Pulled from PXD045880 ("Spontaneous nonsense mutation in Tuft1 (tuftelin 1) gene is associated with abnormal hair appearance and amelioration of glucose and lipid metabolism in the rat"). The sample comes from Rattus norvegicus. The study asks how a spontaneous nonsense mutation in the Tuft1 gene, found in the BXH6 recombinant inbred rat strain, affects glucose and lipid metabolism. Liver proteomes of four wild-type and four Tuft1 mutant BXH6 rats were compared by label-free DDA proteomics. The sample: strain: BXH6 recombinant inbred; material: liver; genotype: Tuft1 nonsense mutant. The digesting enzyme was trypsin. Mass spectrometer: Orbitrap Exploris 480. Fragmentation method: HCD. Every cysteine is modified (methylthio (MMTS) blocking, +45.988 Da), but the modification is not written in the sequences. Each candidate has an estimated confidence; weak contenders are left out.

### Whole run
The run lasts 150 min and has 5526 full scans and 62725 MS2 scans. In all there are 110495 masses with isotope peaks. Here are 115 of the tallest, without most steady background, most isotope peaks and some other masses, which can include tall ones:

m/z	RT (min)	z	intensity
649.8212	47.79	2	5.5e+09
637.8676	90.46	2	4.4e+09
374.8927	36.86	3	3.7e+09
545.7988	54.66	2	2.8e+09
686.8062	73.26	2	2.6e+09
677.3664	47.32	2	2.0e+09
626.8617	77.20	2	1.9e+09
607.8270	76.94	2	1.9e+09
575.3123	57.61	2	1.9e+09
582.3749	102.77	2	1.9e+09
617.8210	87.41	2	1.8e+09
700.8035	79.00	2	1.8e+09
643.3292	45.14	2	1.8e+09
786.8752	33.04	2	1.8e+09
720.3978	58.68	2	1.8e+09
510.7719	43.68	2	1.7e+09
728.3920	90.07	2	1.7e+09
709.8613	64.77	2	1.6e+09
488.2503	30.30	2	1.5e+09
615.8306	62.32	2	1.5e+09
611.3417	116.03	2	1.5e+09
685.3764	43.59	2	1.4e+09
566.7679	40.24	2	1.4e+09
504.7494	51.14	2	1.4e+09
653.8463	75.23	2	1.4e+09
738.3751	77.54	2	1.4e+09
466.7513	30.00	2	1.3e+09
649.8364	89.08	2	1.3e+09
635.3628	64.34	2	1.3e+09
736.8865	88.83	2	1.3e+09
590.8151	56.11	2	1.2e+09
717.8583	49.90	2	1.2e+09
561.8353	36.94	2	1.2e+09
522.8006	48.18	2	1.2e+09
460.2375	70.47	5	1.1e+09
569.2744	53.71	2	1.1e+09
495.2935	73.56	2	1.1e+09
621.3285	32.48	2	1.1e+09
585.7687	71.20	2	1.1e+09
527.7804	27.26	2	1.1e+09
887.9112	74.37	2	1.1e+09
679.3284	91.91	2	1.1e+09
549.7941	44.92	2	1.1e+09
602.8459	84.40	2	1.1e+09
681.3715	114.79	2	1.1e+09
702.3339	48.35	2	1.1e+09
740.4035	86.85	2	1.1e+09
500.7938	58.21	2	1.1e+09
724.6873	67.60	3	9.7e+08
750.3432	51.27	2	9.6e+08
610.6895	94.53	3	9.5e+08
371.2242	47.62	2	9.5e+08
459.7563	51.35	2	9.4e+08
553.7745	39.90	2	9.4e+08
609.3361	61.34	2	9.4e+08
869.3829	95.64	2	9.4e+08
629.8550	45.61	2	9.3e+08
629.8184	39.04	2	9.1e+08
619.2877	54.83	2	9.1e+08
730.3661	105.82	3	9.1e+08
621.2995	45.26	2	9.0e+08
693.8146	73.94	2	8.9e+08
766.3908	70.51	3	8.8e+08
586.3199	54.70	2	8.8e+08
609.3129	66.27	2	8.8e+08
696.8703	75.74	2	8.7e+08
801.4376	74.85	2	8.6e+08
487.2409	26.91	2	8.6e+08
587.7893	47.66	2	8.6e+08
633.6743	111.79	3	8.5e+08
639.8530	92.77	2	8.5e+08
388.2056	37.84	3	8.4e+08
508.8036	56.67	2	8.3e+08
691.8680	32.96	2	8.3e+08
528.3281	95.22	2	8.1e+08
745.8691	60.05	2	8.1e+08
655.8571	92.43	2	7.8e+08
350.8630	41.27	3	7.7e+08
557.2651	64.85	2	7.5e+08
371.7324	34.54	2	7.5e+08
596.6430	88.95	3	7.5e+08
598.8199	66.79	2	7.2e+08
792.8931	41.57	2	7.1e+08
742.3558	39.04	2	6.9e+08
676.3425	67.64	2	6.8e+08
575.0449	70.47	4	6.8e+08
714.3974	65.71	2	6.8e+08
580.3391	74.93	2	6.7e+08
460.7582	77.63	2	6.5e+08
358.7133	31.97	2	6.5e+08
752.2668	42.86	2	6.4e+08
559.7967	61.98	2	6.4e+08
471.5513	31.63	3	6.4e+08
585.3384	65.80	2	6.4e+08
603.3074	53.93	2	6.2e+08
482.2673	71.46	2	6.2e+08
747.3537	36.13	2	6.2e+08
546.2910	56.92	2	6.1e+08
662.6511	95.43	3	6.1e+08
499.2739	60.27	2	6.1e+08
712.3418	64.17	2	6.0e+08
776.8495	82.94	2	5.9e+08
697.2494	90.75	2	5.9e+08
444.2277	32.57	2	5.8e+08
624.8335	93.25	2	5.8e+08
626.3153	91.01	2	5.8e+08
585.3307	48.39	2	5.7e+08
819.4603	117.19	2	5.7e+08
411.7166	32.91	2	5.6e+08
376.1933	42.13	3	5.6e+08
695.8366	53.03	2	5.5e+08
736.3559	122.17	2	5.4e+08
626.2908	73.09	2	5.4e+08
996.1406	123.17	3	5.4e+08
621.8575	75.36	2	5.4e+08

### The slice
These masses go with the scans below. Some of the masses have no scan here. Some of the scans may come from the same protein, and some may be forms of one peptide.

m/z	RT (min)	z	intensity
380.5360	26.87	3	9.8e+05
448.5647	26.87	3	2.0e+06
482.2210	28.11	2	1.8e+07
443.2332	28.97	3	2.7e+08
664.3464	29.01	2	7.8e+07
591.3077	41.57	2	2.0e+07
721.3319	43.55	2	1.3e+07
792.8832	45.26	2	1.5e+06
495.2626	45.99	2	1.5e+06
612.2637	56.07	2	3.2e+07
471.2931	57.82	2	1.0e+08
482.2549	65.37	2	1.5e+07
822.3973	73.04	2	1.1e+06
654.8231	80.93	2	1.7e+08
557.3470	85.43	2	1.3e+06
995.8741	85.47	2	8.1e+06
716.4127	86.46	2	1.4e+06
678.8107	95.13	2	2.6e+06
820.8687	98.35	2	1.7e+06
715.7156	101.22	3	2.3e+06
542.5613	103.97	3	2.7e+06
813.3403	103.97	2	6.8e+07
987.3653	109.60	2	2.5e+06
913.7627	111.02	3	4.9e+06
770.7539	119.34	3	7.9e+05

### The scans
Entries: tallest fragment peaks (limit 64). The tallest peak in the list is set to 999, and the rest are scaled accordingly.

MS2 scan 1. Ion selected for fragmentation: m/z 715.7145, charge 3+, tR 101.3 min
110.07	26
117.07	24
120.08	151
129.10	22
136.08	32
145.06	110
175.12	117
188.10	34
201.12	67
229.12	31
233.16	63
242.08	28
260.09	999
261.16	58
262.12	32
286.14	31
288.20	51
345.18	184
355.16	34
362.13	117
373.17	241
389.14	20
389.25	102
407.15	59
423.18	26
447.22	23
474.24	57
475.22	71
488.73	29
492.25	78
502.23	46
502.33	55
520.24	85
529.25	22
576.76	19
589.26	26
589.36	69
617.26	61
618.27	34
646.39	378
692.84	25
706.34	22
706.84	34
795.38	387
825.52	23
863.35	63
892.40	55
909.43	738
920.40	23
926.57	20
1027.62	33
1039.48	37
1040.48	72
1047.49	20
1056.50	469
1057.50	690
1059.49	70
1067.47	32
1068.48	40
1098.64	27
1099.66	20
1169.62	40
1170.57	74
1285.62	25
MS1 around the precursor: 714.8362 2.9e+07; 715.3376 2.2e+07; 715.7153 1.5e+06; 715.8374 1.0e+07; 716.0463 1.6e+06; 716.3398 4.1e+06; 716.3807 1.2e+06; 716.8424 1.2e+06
Call: HCLTFASGLAATTTITHLLK, fairly high, 90%
Annotated peaks:
- immonium H, 110.07
- immonium F, 120.08
- y1-H2O+, 129.10
- b8-H2O++, 423.18
- b9++, 488.73
- y7+, 825.52
- b8+, 863.35
- y8+, 926.57
- y9+, 1027.62
- b10+, 1047.49
- y10+, 1098.64

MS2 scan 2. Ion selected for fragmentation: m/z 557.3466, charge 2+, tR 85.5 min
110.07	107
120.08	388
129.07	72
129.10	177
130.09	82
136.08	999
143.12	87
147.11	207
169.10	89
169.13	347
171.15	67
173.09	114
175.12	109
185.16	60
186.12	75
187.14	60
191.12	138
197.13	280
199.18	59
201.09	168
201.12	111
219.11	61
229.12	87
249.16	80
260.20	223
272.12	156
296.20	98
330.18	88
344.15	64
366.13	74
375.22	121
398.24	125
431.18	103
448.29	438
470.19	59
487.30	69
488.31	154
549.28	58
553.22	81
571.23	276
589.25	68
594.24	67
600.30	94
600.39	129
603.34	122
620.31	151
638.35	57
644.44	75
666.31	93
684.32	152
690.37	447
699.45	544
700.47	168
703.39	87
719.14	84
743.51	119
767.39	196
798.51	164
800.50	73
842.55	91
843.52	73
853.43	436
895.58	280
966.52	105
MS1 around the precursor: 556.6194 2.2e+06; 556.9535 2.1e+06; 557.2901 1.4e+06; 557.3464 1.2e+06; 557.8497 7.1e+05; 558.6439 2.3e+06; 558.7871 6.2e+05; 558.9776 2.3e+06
Call: FAPVVLQALR, high, 99%
Annotated peaks:
- immonium F, 120.08
- y1+, 175.12
- a2+, 191.12
- b2+, 219.11
- PVV internal, 296.20
- y8++, 448.29
- y4+, 487.30
- y5+, 600.39
- y6+, 699.45
- y7+, 798.51
- y8+, 895.58

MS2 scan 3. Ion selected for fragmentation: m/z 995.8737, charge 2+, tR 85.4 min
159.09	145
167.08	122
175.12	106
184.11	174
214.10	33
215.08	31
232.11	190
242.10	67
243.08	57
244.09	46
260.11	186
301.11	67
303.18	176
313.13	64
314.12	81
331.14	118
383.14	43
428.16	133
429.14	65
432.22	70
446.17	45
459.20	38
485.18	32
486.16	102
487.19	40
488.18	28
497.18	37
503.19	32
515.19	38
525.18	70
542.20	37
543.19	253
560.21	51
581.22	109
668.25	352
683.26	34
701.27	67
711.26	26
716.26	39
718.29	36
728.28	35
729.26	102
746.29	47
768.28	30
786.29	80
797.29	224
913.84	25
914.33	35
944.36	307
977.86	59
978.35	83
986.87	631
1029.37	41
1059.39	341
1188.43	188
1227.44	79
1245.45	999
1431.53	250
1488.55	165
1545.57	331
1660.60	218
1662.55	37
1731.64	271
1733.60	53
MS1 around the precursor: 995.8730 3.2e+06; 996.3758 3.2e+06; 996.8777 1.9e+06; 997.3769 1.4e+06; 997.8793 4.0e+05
Call: QMADGGWGEDFESCEQR, high, 99%
Annotated peaks:
- immonium W, 159.09
- y1+, 175.12
- a2+, 232.11
- b2-H2O+, 242.10
- b2-NH3+, 243.08
- ADG internal, 244.09
- b2+, 260.11
- ADGG internal, 301.11
- y2+, 303.18
- b3-H2O+, 313.13
- b3-NH3+, 314.12
- b3+, 331.14
- b4-H2O+, 428.16
- b4-NH3+, 429.14
- y3+, 432.22
- b4+, 446.17
- b5-H2O+, 485.18
- b5-NH3+, 486.16
- WGED internal, 488.18
- b5+, 503.19
- b6-H2O+, 542.20
- b6-NH3+, 543.19
- b6+, 560.21
- y4+, 581.22
- y5+, 668.25
- y11++, 716.26
- b7-H2O+, 728.28
- b7-NH3+, 729.26
- b7+, 746.29
- b8-NH3+, 786.29
- y6+, 797.29
- y7+, 944.36
- p-H2O++, 986.87
- b10-H2O+, 1029.37
- y8+, 1059.39
- y9+, 1188.43
- y10-H2O+, 1227.44
- y10+, 1245.45
- y11+, 1431.53
- y12+, 1488.55
- y13+, 1545.57
- y14+, 1660.60
- y15+, 1731.64

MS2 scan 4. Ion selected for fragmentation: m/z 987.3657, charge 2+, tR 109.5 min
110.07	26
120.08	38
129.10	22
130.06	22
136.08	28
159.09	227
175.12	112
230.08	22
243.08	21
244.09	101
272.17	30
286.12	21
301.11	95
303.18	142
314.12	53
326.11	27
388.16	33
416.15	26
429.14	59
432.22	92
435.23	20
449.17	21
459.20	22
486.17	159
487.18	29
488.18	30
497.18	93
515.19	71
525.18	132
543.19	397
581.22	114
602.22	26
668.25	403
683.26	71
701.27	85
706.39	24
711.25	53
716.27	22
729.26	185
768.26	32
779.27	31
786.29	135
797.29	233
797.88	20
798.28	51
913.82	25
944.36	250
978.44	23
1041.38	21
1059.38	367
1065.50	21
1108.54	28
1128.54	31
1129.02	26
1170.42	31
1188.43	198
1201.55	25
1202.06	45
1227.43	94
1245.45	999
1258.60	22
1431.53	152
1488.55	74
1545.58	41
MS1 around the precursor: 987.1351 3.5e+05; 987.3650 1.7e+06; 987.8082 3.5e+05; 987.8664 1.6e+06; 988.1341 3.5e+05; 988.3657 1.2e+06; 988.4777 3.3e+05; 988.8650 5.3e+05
Against scan 3, this peptide measures about 17.02 Da lighter. Shared peaks include that scan's y7+, y8+, y9+, y10+, y11+, y11++, y12+ and y13+. Moved by the same mass: scan 3's b4+ to 429.14, b5+ to 486.17, b6+ to 543.19, b7+ to 729.26.
Call: [Gln->pyro-Glu]-QMADGGWGEDFESCEQR, high, 99%
Annotated peaks:
- immonium F, 120.08
- immonium W, 159.09
- y1+, 175.12
- DGG internal, 230.08
- b2+, 243.08
- a3+, 286.12
- ADGG internal, 301.11
- y2+, 303.18
- b3+, 314.12
- DGGW internal, 416.15
- b4+, 429.14
- y3+, 432.22
- b5+, 486.17
- WGED internal, 488.18
- a6+, 515.19
- b6-H2O+, 525.18
- b6+, 543.19
- y4+, 581.22
- y5+, 668.25
- a7+, 701.27
- b7-H2O+, 711.25
- y11++, 716.27
- b7+, 729.26
- y6-H2O+, 779.27
- b8+, 786.29
- y6+, 797.29
- y7+, 944.36
- y8-H2O+, 1041.38
- y8+, 1059.38
- y9-H2O+, 1170.42
- y9+, 1188.43
- y10-H2O+, 1227.43
- y10+, 1245.45
- y11+, 1431.53
- y12+, 1488.55
- y13+, 1545.58

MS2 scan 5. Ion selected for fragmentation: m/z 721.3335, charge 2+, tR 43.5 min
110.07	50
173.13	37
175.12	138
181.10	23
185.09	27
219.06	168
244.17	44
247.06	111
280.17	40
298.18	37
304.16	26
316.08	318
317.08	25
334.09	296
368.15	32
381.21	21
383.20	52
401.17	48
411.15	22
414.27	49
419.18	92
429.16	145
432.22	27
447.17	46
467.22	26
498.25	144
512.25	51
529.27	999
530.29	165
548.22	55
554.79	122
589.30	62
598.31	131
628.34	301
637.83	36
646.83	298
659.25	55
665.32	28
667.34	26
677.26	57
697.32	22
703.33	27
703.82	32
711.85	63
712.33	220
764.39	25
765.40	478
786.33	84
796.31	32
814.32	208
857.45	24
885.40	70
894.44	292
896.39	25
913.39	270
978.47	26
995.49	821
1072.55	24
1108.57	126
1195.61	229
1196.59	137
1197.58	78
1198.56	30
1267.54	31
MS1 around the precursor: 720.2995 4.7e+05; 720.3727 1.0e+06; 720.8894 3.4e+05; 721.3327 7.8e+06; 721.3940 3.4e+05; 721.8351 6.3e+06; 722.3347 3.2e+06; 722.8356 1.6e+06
Call: CPSITEHVPQER, high, 99%
Annotated peaks:
- immonium H, 110.07
- y1+, 175.12
- PS internal, 185.09
- a2+, 219.06
- b2+, 247.06
- PSI-H2O internal, 280.17
- PSI internal, 298.18
- y2+, 304.16
- b3-H2O+, 316.08
- b3+, 334.09
- TEH internal, 368.15
- y6++, 383.20
- a4+, 419.18
- b4-H2O+, 429.16
- y3+, 432.22
- b4+, 447.17
- TEHV internal, 467.22
- y8++, 498.25
- y4-NH3+, 512.25
- y4+, 529.27
- b5+, 548.22
- y9++, 554.79
- y10-H2O++, 589.30
- y10++, 598.31
- y5+, 628.34
- y11-H2O++, 637.83
- y11++, 646.83
- b6-H2O+, 659.25
- b6+, 677.26
- p-H2O++, 712.33
- y6+, 765.40
- a7+, 786.33
- b7-H2O+, 796.31
- b7+, 814.32
- a8+, 885.40
- y7+, 894.44
- b8+, 913.39
- y8-NH3+, 978.47
- y8+, 995.49
- y9+, 1108.57
- y10+, 1195.61
- b11+, 1267.54

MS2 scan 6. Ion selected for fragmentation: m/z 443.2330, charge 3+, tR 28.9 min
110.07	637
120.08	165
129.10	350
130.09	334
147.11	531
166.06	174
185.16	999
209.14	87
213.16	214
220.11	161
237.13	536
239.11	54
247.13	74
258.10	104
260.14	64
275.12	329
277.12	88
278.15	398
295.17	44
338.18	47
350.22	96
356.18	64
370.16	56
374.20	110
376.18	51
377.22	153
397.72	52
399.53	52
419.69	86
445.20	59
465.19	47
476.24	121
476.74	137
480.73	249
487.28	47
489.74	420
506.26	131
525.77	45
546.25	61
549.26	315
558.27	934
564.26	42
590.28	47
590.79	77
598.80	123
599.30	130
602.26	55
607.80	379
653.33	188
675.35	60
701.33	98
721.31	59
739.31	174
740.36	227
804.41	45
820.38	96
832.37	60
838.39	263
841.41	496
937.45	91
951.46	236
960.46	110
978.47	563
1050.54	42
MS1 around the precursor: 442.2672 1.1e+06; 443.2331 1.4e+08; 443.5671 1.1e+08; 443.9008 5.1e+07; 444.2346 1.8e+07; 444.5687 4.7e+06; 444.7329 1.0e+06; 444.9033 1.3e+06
Call: IVHHTSFEVMK, high, 99%
Annotated peaks:
- immonium H, 110.07
- immonium F, 120.08
- y1-H2O+, 129.10
- y1-NH3+, 130.09
- y1+, 147.11
- a2+, 185.16
- VH-CO internal, 209.14
- b2+, 213.16
- VH internal, 237.13
- HT internal, 239.11
- HH-CO internal, 247.13
- y2-H2O+, 260.14
- HH internal, 275.12
- FE internal, 277.12
- y2+, 278.15
- b6++, 338.18
- b3+, 350.22
- VHH internal, 374.20
- y3+, 377.22
- TSFE internal, 465.19
- b8++, 476.24
- b8++ 13C, 476.74
- y8-H2O++, 480.73
- b4+, 487.28
- y8++, 489.74
- y4+, 506.26
- b9++, 525.77
- y9-H2O++, 549.26
- y9++, 558.27
- y10-H2O++, 598.80
- y10-H2O++ 13C, 599.30
- y10++, 607.80
- y5+, 653.33
- b6+, 675.35
- y6+, 740.36
- b7-H2O+, 804.41
- y7+, 841.41
- b8+, 951.46
- y8-H2O+, 960.46
- y8+, 978.47
- b9+, 1050.54

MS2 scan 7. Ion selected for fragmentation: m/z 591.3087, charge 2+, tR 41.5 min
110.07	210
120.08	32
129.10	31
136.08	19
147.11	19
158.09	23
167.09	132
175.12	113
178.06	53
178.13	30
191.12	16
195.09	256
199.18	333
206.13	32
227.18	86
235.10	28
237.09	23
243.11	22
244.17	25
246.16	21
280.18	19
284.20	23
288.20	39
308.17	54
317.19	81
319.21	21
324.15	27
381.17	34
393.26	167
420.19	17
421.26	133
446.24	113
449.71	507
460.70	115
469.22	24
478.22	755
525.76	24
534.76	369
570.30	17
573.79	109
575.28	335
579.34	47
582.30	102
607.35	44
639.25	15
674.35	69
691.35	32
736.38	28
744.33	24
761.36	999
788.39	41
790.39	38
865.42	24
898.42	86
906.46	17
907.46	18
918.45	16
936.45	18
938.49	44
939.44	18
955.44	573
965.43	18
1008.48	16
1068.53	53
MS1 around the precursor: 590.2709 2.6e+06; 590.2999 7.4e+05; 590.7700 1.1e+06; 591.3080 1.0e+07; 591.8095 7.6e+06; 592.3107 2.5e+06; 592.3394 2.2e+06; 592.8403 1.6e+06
Call: LLGHWEEAAR, high, 99%
Annotated peaks:
- immonium H, 110.07
- y1-NH3+, 158.09
- GH-CO internal, 167.09
- y1+, 175.12
- GH internal, 195.09
- a2+, 199.18
- b2+, 227.18
- y2+, 246.16
- b3+, 284.20
- LGH internal, 308.17
- y3+, 317.19
- HW internal, 324.15
- GHW internal, 381.17
- a4+, 393.26
- b4+, 421.26
- y4+, 446.24
- y7++, 449.71
- y8-H2O++, 469.22
- y8++, 478.22
- y9-H2O++, 525.76
- y9++, 534.76
- y5+, 575.28
- p-H2O++, 582.30
- b6+, 736.38
- y6-NH3+, 744.33
- y6+, 761.36
- b7+, 865.42
- y7+, 898.42
- b8-H2O+, 918.45
- b8+, 936.45
- y8+, 955.44
- y9+, 1068.53

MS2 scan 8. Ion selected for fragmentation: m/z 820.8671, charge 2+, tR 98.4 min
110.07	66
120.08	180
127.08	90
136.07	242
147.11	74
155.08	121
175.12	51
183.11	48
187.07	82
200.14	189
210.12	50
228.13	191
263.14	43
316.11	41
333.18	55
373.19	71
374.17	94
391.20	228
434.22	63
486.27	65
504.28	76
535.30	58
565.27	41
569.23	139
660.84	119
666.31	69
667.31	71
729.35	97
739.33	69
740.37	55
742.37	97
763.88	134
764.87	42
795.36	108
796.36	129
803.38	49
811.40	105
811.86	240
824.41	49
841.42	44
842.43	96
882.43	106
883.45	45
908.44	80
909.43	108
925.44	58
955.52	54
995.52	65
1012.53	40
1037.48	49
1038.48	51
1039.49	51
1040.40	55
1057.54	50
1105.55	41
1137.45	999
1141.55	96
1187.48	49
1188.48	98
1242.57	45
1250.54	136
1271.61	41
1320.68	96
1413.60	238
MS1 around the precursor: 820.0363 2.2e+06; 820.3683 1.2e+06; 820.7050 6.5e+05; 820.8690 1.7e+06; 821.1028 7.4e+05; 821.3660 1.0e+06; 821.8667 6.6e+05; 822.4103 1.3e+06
Call: QVYLPMSYCYATR, fairly high, 90%
Annotated peaks:
- y1+, 175.12
- a2+, 200.14
- b2-H2O+, 210.12
- b2+, 228.13
- VY internal, 263.14
- b3-H2O+, 373.19
- b3-NH3+, 374.17
- b3+, 391.20
- b4-H2O+, 486.27
- b4+, 504.28
- y9++, 569.23
- p-H2O++, 811.86
- y8+, 1040.40
- y9+, 1137.45
- y10+, 1250.54
- y11+, 1413.60

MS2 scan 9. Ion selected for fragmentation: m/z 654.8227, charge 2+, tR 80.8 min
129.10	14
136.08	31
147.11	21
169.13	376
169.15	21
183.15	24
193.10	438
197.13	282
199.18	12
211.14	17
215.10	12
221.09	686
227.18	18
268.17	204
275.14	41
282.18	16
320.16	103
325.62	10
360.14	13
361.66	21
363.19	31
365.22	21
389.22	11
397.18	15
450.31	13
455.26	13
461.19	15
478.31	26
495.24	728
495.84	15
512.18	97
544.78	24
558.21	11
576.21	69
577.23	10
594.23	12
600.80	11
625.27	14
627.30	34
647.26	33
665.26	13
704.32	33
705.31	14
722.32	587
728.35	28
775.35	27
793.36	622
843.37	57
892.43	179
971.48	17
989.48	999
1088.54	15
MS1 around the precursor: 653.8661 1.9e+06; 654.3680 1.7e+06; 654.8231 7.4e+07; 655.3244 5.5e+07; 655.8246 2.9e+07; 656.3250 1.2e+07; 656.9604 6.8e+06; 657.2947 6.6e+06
Call: GYVPVAPICTDK, high, 99%
Annotated peaks:
- y1-H2O+, 129.10
- immonium Y, 136.08
- y1+, 147.11
- VP-CO internal, 169.13
- PI-CO internal, 183.15
- a2+, 193.10
- VP internal, 197.13
- PI internal, 211.14
- b2+, 221.09
- PVA internal, 268.17
- API internal, 282.18
- b3+, 320.16
- PIC internal, 360.14
- y6++, 361.66
- PVAP internal, 365.22
- y7++, 397.18
- PICT internal, 461.19
- y9++, 495.24
- y4+, 512.18
- y10++, 544.78
- PICTD internal, 576.21
- y5+, 625.27
- PVAPIC internal, 627.30
- y6-H2O+, 704.32
- y6+, 722.32
- y7-H2O+, 775.35
- y7+, 793.36
- y8+, 892.43
- y9+, 989.48
- y10+, 1088.54

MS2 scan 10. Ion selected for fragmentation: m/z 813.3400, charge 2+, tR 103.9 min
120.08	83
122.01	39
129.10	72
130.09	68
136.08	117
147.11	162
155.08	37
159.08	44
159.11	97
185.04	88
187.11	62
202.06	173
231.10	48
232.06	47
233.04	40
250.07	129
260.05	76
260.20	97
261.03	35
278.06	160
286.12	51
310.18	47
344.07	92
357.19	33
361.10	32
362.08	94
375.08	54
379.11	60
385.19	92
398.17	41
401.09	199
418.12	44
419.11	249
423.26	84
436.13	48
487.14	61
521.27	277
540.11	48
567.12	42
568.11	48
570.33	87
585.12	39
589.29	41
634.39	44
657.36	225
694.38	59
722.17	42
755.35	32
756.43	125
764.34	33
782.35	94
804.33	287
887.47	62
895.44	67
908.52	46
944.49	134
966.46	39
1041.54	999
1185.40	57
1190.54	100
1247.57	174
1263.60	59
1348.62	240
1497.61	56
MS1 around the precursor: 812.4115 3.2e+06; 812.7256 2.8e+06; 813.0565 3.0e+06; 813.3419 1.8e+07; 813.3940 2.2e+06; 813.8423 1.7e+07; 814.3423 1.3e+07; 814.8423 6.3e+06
Call: QCTGCPGMVSFYIK, high, 99%
Annotated peaks:
- immonium F, 120.08
- y1-H2O+, 129.10
- y1-NH3+, 130.09
- immonium Y, 136.08
- y1+, 147.11
- PG internal, 155.08
- TG internal, 159.08
- VS-CO internal, 159.11
- VS internal, 187.11
- a2+, 250.07
- b2-H2O+, 260.05
- y2+, 260.20
- b2-NH3+, 261.03
- b2+, 278.06
- b3-H2O+, 361.10
- b3-NH3+, 362.08
- b3+, 379.11
- PGMV internal, 385.19
- SFY internal, 398.17
- b4-H2O+, 418.12
- b4-NH3+, 419.11
- y3+, 423.26
- b4+, 436.13
- y9++, 521.27
- b5-H2O+, 567.12
- b5-NH3+, 568.11
- y4+, 570.33
- b5+, 585.12
- y5+, 657.36
- b7-NH3+, 722.17
- y6+, 756.43
- p-H2O++, 804.33
- y7+, 887.47
- y8+, 944.49
- y9+, 1041.54
- b11-H2O+, 1185.40
- y10+, 1190.54
- y11+, 1247.57
- y12+, 1348.62
- y13+, 1497.61

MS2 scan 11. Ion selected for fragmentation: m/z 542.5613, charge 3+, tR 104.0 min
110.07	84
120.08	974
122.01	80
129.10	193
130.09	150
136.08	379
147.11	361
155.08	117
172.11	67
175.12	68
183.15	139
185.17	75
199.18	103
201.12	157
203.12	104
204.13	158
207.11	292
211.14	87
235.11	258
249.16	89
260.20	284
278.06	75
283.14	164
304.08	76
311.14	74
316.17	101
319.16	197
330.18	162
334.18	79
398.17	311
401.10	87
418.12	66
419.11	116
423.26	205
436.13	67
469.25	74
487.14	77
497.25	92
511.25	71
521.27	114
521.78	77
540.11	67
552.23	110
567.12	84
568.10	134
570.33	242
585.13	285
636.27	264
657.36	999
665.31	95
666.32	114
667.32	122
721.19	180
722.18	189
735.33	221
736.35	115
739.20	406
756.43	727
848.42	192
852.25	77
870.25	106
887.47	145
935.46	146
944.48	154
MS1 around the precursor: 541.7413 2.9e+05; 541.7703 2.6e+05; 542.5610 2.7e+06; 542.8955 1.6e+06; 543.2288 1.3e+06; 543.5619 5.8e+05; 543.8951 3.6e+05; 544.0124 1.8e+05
Same neutral mass as scan 10, at another charge and at about the same time. The peaks in common include that scan's y1+, y2+, y3+, y4+, y5+, y6+, y7+ and y8+.
Call: QCTGCPGMVSFYIK, high, 99%
Annotated peaks:
- immonium F, 120.08
- y1-H2O+, 129.10
- y1-NH3+, 130.09
- immonium Y, 136.08
- y1+, 147.11
- PG internal, 155.08
- SF-CO internal, 207.11
- SF internal, 235.11
- y2+, 260.20
- b2+, 278.06
- FY-CO internal, 283.14
- GCP internal, 304.08
- FY internal, 311.14
- VSF-H2O internal, 316.17
- VSF internal, 334.18
- SFY internal, 398.17
- b4-H2O+, 418.12
- b4-NH3+, 419.11
- y3+, 423.26
- b4+, 436.13
- SFYI internal, 511.25
- b5-H2O+, 567.12
- b5-NH3+, 568.10
- y4+, 570.33
- b5+, 585.13
- y5+, 657.36
- b7-H2O+, 721.19
- b7-NH3+, 722.18
- b7+, 739.20
- y6+, 756.43
- b8+, 870.25
- y7+, 887.47
- y8+, 944.48

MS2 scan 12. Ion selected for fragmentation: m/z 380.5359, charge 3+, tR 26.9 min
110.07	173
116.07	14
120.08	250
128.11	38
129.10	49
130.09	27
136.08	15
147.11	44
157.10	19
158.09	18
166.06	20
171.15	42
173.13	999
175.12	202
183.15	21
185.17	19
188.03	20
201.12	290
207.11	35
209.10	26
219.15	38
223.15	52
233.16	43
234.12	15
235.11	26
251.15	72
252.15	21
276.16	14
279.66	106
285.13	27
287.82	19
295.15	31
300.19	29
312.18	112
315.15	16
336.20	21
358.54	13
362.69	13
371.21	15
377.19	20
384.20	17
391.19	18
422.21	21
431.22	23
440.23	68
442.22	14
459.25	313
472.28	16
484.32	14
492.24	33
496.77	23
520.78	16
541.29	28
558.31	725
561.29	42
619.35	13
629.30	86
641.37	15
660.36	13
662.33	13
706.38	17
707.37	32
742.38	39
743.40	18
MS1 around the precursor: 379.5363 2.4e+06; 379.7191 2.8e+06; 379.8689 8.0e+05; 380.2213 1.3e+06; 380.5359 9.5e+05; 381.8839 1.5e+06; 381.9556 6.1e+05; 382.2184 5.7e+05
Call: FLHLHTSER, high, 99%
Annotated peaks:
- immonium H, 110.07
- immonium F, 120.08
- y1-NH3+, 158.09
- y1+, 175.12
- a2+, 233.16
- y5++, 315.15
- y6-H2O++, 362.69
- y3+, 391.19
- y7-H2O++, 431.22
- y7++, 440.23
- y4+, 492.24
- y8++, 496.77
- y5+, 629.30
- y6+, 742.38

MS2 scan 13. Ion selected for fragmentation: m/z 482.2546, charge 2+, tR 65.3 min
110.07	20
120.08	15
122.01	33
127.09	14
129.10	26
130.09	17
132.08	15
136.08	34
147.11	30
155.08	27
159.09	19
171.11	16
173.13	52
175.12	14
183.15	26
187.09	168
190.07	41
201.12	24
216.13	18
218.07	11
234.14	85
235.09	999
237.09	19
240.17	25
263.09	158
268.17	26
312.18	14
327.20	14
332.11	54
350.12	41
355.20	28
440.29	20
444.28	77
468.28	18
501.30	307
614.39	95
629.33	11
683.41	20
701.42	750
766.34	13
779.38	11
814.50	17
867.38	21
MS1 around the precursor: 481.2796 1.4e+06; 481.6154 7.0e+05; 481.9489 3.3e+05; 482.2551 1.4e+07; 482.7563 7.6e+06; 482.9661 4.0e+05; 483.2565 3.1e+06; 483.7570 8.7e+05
Call: CISIGPISK, high, 99%
Annotated peaks:
- a1+, 122.01
- GP-CO internal, 127.09
- y1-H2O+, 129.10
- y1-NH3+, 130.09
- y1+, 147.11
- GP internal, 155.08
- IG internal, 171.11
- IS-CO internal, 173.13
- IS internal, 201.12
- y2-H2O+, 216.13
- y2+, 234.14
- a2+, 235.09
- b2+, 263.09
- IGP internal, 268.17
- b3-H2O+, 332.11
- b3+, 350.12
- SIGP internal, 355.20
- y4+, 444.28
- y5+, 501.30
- y6+, 614.39
- y7-H2O+, 683.41
- y7+, 701.42
- y8+, 814.50

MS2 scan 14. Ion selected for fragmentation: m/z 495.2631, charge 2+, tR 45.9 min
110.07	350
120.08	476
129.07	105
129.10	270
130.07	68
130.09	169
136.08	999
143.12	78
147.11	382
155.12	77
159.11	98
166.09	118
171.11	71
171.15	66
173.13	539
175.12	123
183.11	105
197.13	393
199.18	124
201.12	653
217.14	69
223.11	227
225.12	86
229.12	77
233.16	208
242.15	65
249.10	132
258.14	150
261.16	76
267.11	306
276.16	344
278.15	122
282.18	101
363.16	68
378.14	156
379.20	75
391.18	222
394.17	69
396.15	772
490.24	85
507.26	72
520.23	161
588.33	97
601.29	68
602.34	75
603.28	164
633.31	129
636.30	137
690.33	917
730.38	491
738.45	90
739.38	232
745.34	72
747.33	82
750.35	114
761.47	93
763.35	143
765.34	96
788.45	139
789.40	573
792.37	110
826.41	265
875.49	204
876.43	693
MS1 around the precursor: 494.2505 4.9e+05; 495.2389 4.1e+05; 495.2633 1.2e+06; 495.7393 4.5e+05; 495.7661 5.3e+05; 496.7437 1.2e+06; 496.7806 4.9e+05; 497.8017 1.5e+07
Call: LSVGLEDEK, high, 99%
Annotated peaks:
- y1-H2O+, 129.10
- y1-NH3+, 130.09
- y1+, 147.11
- a2+, 173.13
- b2-H2O+, 183.11
- b2+, 201.12
- y2-H2O+, 258.14
- y2+, 276.16
- b3-H2O+, 282.18
- y3+, 391.18
- y4+, 520.23
- y5+, 633.31
- y6+, 690.33
- y7+, 789.40
- y8+, 876.43

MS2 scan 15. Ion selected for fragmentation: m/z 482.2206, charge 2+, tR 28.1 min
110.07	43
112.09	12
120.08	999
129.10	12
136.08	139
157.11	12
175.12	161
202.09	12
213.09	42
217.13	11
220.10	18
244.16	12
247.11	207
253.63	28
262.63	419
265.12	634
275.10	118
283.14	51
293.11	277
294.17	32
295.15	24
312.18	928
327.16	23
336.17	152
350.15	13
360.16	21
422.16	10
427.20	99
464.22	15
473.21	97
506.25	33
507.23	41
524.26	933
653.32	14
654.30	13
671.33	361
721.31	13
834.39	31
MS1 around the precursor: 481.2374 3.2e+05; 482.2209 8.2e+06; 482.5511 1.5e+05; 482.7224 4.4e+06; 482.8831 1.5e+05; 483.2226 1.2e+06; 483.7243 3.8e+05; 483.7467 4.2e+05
Call: EYFPDHR, high, 99%
Annotated peaks:
- immonium H, 110.07
- immonium R-NH3, 112.09
- immonium F, 120.08
- immonium Y, 136.08
- y1-H2O+, 157.11
- y1+, 175.12
- PD internal, 213.09
- y4-H2O++, 253.63
- y4++, 262.63
- a2+, 265.12
- b2-H2O+, 275.10
- b2+, 293.11
- y2-H2O+, 294.17
- y2-NH3+, 295.15
- y2+, 312.18
- y5-H2O++, 327.16
- y5++, 336.17
- PDH internal, 350.15
- FPD internal, 360.16
- y3+, 427.20
- p-H2O++, 473.21
- y4-H2O+, 506.25
- y4-NH3+, 507.23
- y4+, 524.26
- y5-H2O+, 653.32
- y5-NH3+, 654.30
- y5+, 671.33
- y6+, 834.39

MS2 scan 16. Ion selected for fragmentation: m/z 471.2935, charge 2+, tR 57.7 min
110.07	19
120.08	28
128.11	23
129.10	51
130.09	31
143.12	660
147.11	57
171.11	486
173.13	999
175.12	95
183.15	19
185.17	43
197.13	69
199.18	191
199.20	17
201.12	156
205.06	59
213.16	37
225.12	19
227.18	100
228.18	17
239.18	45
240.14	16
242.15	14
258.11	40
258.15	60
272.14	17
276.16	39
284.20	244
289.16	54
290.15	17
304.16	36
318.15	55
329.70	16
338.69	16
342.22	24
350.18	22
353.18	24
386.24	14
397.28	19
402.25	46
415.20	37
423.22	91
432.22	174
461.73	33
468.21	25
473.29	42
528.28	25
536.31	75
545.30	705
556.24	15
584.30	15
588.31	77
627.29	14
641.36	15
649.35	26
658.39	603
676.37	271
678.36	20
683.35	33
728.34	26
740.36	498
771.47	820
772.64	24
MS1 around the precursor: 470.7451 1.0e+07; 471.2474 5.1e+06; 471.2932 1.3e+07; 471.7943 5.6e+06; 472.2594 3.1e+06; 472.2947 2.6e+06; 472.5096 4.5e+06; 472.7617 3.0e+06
Call: AVLLLQER, high, 99%
Annotated peaks:
- a2+, 143.12
- b2+, 171.11
- y1+, 175.12
- VL-CO internal, 185.17
- LL-CO internal, 199.18
- VL internal, 213.16
- LL internal, 227.18
- QE internal, 258.11
- b3+, 284.20
- y2+, 304.16
- y5++, 329.70
- y6++, 386.24
- b4+, 397.28
- y3-NH3+, 415.20
- y3+, 432.22
- y4-NH3+, 528.28
- y4+, 545.30
- y5-NH3+, 641.36
- y5+, 658.39
- y6+, 771.47
Probably co-isolated: SLGM[Oxidation]IFEK [z=2] - y1+ 147.11, b2+ 201.12, b3+ 258.15, y2+ 276.16, y3+ 423.22, y4+ 536.31, y5+ 683.35, y6+ 740.36

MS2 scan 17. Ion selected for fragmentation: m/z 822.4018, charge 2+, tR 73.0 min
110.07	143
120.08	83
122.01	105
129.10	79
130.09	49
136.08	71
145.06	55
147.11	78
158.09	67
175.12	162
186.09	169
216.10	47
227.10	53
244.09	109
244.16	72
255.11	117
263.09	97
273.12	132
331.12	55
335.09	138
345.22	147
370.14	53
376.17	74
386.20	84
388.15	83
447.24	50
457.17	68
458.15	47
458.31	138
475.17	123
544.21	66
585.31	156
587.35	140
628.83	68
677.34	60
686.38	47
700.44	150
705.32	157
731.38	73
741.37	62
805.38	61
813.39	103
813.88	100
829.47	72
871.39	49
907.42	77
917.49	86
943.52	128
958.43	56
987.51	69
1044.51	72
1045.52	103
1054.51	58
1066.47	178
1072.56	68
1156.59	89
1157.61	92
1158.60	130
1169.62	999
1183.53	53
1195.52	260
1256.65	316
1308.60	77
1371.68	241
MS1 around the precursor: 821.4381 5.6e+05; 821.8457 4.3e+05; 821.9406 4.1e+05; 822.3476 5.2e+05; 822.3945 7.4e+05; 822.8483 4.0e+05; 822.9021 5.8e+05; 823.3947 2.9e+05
Call: GSQDSPENELELGLR, high, 99%
Annotated peaks:
- b2+, 145.06
- y1-NH3+, 158.09
- y1+, 175.12
- SQ internal, 216.10
- PE internal, 227.10
- QD internal, 244.09
- b3-H2O+, 255.11
- b3+, 273.12
- SQD internal, 331.12
- y3+, 345.22
- b4-H2O+, 370.14
- b4+, 388.15
- b5-H2O+, 457.17
- b5-NH3+, 458.15
- y4+, 458.31
- b5+, 475.17
- y10++, 585.31
- y5+, 587.35
- y11++, 628.83
- y12-H2O++, 677.34
- y6+, 700.44
- y13-H2O++, 741.37
- p-H2O++, 813.39
- p-NH3++, 813.88
- y7+, 829.47
- y8+, 943.52
- y9+, 1072.56
- y10+, 1169.62
- y11+, 1256.65
- y12+, 1371.68

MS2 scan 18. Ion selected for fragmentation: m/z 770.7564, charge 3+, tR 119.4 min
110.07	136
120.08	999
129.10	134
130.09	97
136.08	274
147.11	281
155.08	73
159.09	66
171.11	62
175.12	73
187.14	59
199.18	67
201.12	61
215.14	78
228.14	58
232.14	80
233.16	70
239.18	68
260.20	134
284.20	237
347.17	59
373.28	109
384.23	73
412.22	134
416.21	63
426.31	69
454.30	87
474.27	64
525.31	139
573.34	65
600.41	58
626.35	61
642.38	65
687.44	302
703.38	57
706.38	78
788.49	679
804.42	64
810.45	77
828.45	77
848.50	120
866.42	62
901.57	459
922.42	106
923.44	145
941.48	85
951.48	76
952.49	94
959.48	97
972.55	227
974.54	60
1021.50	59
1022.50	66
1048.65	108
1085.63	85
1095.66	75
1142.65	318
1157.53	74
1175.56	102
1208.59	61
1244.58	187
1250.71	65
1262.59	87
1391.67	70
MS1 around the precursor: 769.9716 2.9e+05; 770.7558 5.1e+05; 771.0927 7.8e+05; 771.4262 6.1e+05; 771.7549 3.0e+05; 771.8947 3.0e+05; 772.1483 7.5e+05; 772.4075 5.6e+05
Call: GPTGVITTTMTDSFLTSQVLLK, fairly high, 90%
Annotated peaks:
- immonium F, 120.08
- y1-H2O+, 129.10
- y1-NH3+, 130.09
- y1+, 147.11
- b2+, 155.08
- y3++, 187.14
- IT internal, 215.14
- a3+, 228.14
- y2+, 260.20
- y3+, 373.28
- a5+, 384.23
- b5+, 412.22
- TSQV internal, 416.21
- QVLL internal, 454.30
- b6+, 525.31
- y5+, 600.41
- b7+, 626.35
- y6+, 687.44
- y7+, 788.49
- b9-H2O+, 810.45
- b9+, 828.45
- y8+, 901.57
- b10-H2O+, 941.48
- b10+, 959.48
- y9+, 1048.65
- b12+, 1175.56
- b13-H2O+, 1244.58
- y11+, 1250.71
- b13+, 1262.59
- b14-H2O+, 1391.67

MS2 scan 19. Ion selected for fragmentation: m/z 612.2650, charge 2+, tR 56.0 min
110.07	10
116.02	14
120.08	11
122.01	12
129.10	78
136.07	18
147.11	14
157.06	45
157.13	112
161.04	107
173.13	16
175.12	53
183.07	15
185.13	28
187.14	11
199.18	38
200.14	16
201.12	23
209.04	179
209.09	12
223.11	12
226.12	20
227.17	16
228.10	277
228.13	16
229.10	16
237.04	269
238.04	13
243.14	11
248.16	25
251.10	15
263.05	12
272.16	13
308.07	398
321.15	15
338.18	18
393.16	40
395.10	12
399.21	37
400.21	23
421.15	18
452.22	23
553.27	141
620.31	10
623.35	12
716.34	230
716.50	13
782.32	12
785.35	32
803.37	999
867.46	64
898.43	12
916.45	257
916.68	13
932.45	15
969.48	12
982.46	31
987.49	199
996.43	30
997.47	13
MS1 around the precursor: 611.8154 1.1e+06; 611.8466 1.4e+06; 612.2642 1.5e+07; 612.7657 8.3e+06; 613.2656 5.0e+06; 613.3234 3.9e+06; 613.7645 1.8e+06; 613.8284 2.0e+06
Call: SCAISYTNYR, high, 99%
Annotated peaks:
- immonium Y, 136.07
- AI-CO internal, 157.13
- y1+, 175.12
- AI internal, 185.13
- a2+, 209.04
- b2+, 237.04
- AIS internal, 272.16
- b3+, 308.07
- y2-NH3+, 321.15
- y3+, 452.22
- y4+, 553.27
- y5+, 716.34
- y6-H2O+, 785.35
- y6+, 803.37
- y7+, 916.45
- y8-H2O+, 969.48
- y8+, 987.49

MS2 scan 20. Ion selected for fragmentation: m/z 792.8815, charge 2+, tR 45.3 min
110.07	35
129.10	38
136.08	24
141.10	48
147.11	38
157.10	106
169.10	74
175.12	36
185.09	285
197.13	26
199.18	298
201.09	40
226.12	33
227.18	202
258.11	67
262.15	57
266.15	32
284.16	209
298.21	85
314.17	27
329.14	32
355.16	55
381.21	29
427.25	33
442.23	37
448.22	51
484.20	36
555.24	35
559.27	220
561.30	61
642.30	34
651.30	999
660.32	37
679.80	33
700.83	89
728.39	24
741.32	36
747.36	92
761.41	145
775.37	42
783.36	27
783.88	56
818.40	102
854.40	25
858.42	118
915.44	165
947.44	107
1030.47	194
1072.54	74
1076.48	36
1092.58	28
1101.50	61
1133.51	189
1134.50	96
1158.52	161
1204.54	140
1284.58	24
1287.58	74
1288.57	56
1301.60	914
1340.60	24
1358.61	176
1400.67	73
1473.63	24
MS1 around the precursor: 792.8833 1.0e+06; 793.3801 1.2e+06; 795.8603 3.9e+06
Call: SPVPAGEEAGELGESR, high, 99%
Annotated peaks:
- PA-CO internal, 141.10
- a2+, 157.10
- PA internal, 169.10
- y1+, 175.12
- b2+, 185.09
- PV internal, 197.13
- EA internal, 201.09
- PAG internal, 226.12
- AGE internal, 258.11
- y2+, 262.15
- b3-H2O+, 266.15
- b3+, 284.16
- PAGE internal, 355.16
- b4+, 381.21
- y4+, 448.22
- PAGEE internal, 484.20
- PAGEEA internal, 555.24
- y5+, 561.30
- y13-H2O++, 642.30
- y13++, 651.30
- y14++, 700.83
- y7+, 747.36
- p-H2O++, 783.88
- y8+, 818.40
- y9+, 947.44
- y10+, 1076.48
- y11+, 1133.51
- y12+, 1204.54
- y13+, 1301.60
- y14+, 1400.67

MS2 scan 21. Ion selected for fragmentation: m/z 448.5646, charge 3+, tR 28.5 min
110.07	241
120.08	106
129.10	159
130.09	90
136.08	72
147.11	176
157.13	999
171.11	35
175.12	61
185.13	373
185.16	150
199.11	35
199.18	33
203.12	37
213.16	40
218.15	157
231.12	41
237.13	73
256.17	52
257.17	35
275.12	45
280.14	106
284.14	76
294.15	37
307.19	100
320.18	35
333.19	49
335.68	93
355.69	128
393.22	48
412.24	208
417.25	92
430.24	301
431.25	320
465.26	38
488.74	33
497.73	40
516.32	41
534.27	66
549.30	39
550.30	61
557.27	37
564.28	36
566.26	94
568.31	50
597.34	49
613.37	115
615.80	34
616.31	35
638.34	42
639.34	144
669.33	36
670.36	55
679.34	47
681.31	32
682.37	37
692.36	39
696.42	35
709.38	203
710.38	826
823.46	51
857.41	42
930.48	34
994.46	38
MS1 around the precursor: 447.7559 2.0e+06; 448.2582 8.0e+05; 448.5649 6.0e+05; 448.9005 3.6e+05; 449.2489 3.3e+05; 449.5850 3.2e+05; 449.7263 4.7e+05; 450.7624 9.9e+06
Compared with scan 6, this peptide measures about 15.99 Da heavier. The peaks in common include that scan's b2+ and y1+. Moved by the same mass: scan 6's y2+ to 294.15, y3+ to 393.22, y5+ to 669.33, y7+ to 857.41, y8+ to 994.46.
Call: IVHHTSFEVM[Oxidation]K, high, 99%
Annotated peaks:
- immonium H, 110.07
- immonium F, 120.08
- y1-H2O+, 129.10
- y1-NH3+, 130.09
- y1+, 147.11
- a2+, 185.16
- b2+, 213.16
- y2+, 294.15
- y3+, 393.22
- y8-H2O++, 488.74
- y8++, 497.73
- y9-CH4SO++, 534.27
- y9-H2O++, 557.27
- y9++, 566.26
- y10++, 615.80
- y10++ 13C, 616.31
- y5+, 669.33
- y6-CH4SO+, 692.36
- y7+, 857.41
- y8+, 994.46

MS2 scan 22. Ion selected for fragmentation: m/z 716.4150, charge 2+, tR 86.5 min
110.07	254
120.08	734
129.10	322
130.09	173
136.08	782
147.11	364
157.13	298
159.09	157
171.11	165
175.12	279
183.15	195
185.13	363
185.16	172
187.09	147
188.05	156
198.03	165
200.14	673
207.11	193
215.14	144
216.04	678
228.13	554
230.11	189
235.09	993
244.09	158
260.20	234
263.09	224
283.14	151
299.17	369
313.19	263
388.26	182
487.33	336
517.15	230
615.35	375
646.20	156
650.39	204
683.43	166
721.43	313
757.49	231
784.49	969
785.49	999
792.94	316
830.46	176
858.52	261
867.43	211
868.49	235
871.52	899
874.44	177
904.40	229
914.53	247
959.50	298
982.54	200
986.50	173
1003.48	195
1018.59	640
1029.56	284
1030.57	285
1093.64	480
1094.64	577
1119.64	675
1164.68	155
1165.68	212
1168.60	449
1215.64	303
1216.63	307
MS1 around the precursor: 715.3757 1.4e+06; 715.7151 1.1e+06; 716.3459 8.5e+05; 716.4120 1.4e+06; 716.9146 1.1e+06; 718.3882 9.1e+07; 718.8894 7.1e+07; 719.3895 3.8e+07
Call: LAQTFSPSINILK, high, 99%
Annotated peaks:
- immonium F, 120.08
- y1-H2O+, 129.10
- y1-NH3+, 130.09
- y1+, 147.11
- a2+, 157.13
- b2+, 185.13
- y2+, 260.20
- b3+, 313.19
- y4+, 487.33
- y11-H2O++, 615.35
- y7+, 784.49
- y8+, 871.52
- y9+, 1018.59
- y10+, 1119.64
Probably co-isolated: CIGENFAYVQIK [z=2] - b2+ 263.09, y3+ 388.26, y6+ 721.43, y7+ 868.49, y8+ 982.54, y10+ 1168.60

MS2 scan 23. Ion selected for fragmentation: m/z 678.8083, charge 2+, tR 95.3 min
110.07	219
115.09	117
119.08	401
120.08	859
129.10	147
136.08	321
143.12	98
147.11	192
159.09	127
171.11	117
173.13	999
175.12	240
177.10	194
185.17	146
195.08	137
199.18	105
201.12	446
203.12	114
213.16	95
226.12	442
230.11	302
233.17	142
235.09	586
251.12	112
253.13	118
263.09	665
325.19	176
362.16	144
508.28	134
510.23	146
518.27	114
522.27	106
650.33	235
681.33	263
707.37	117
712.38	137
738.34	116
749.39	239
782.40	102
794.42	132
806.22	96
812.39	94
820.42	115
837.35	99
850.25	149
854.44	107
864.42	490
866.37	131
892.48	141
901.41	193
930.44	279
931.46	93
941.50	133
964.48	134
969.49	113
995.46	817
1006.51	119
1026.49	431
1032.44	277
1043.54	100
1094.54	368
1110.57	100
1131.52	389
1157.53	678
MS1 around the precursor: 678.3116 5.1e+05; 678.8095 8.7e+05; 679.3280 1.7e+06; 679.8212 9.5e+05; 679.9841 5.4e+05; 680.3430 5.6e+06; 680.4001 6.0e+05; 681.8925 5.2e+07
Call: CLVMDVQAFER, high, 99%
Annotated peaks:
- immonium F, 120.08
- y1+, 175.12
- a2+, 235.09
- b2+, 263.09
- b3+, 362.16
- y4+, 522.27
- y5+, 650.33
- y6+, 749.39
- y7+, 864.42
- y8+, 995.46
- y9+, 1094.54

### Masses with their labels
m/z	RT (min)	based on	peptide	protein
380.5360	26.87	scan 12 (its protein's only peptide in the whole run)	FLHLHTSER	Atg2a (rests on one peptide)
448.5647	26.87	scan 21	IVHHTSFEVM[Oxidation]K	Sult1b1
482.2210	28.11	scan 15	EYFPDHR	Lss
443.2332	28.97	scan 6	IVHHTSFEVMK	Sult1b1
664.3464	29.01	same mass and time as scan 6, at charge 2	IVHHTSFEVMK	Sult1b1
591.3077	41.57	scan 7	LLGHWEEAAR	St13
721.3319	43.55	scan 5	CPSITEHVPQER	a variant or close relative of Lss
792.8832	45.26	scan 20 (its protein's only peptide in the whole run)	SPVPAGEEAGELGESR	Vps39 (rests on one peptide)
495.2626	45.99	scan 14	LSVGLEDEK	Cth
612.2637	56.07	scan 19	SCAISYTNYR	Lss
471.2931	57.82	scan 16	AVLLLQER	Lss
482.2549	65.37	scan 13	CISIGPISK	Lss
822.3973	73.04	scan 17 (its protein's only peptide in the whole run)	GSQDSPENELELGLR	Vill (rests on one peptide)
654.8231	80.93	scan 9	GYVPVAPICTDK	Abhd14b
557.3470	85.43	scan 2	FAPVVLQALR	Thnsl1
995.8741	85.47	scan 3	QMADGGWGEDFESCEQR	Lss
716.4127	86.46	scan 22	LAQTFSPSINILK	Thnsl1
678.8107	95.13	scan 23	CLVMDVQAFER	Prkar2a
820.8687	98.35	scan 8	QVYLPMSYCYATR	Lss
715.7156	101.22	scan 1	HCLTFASGLAATTTITHLLK	a variant or close relative of Cth
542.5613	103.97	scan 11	QCTGCPGMVSFYIK	Cth
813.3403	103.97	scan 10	QCTGCPGMVSFYIK	Cth
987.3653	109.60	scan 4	[Gln->pyro-Glu]-QMADGGWGEDFESCEQR	Lss
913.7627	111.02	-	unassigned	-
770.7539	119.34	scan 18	GPTGVITTTMTDSFLTSQVLLK	Fdxr

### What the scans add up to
- Scans 1, 10, 11 and 14: 3 peptides of Cystathionine gamma-lyase (Cth, P18757) or of its close relatives.
- Scans 2 and 22: 2 peptides of Threonine synthase-like 1 (Thnsl1, E9PTK4). These scans cover residues 556-568 and 671-680 of its 745 residues.
- Scans 3, 4, 5, 8, 13, 15, 16 and 19: 7 peptides of Lanosterol synthase (Lss, P48450) or of its close relatives.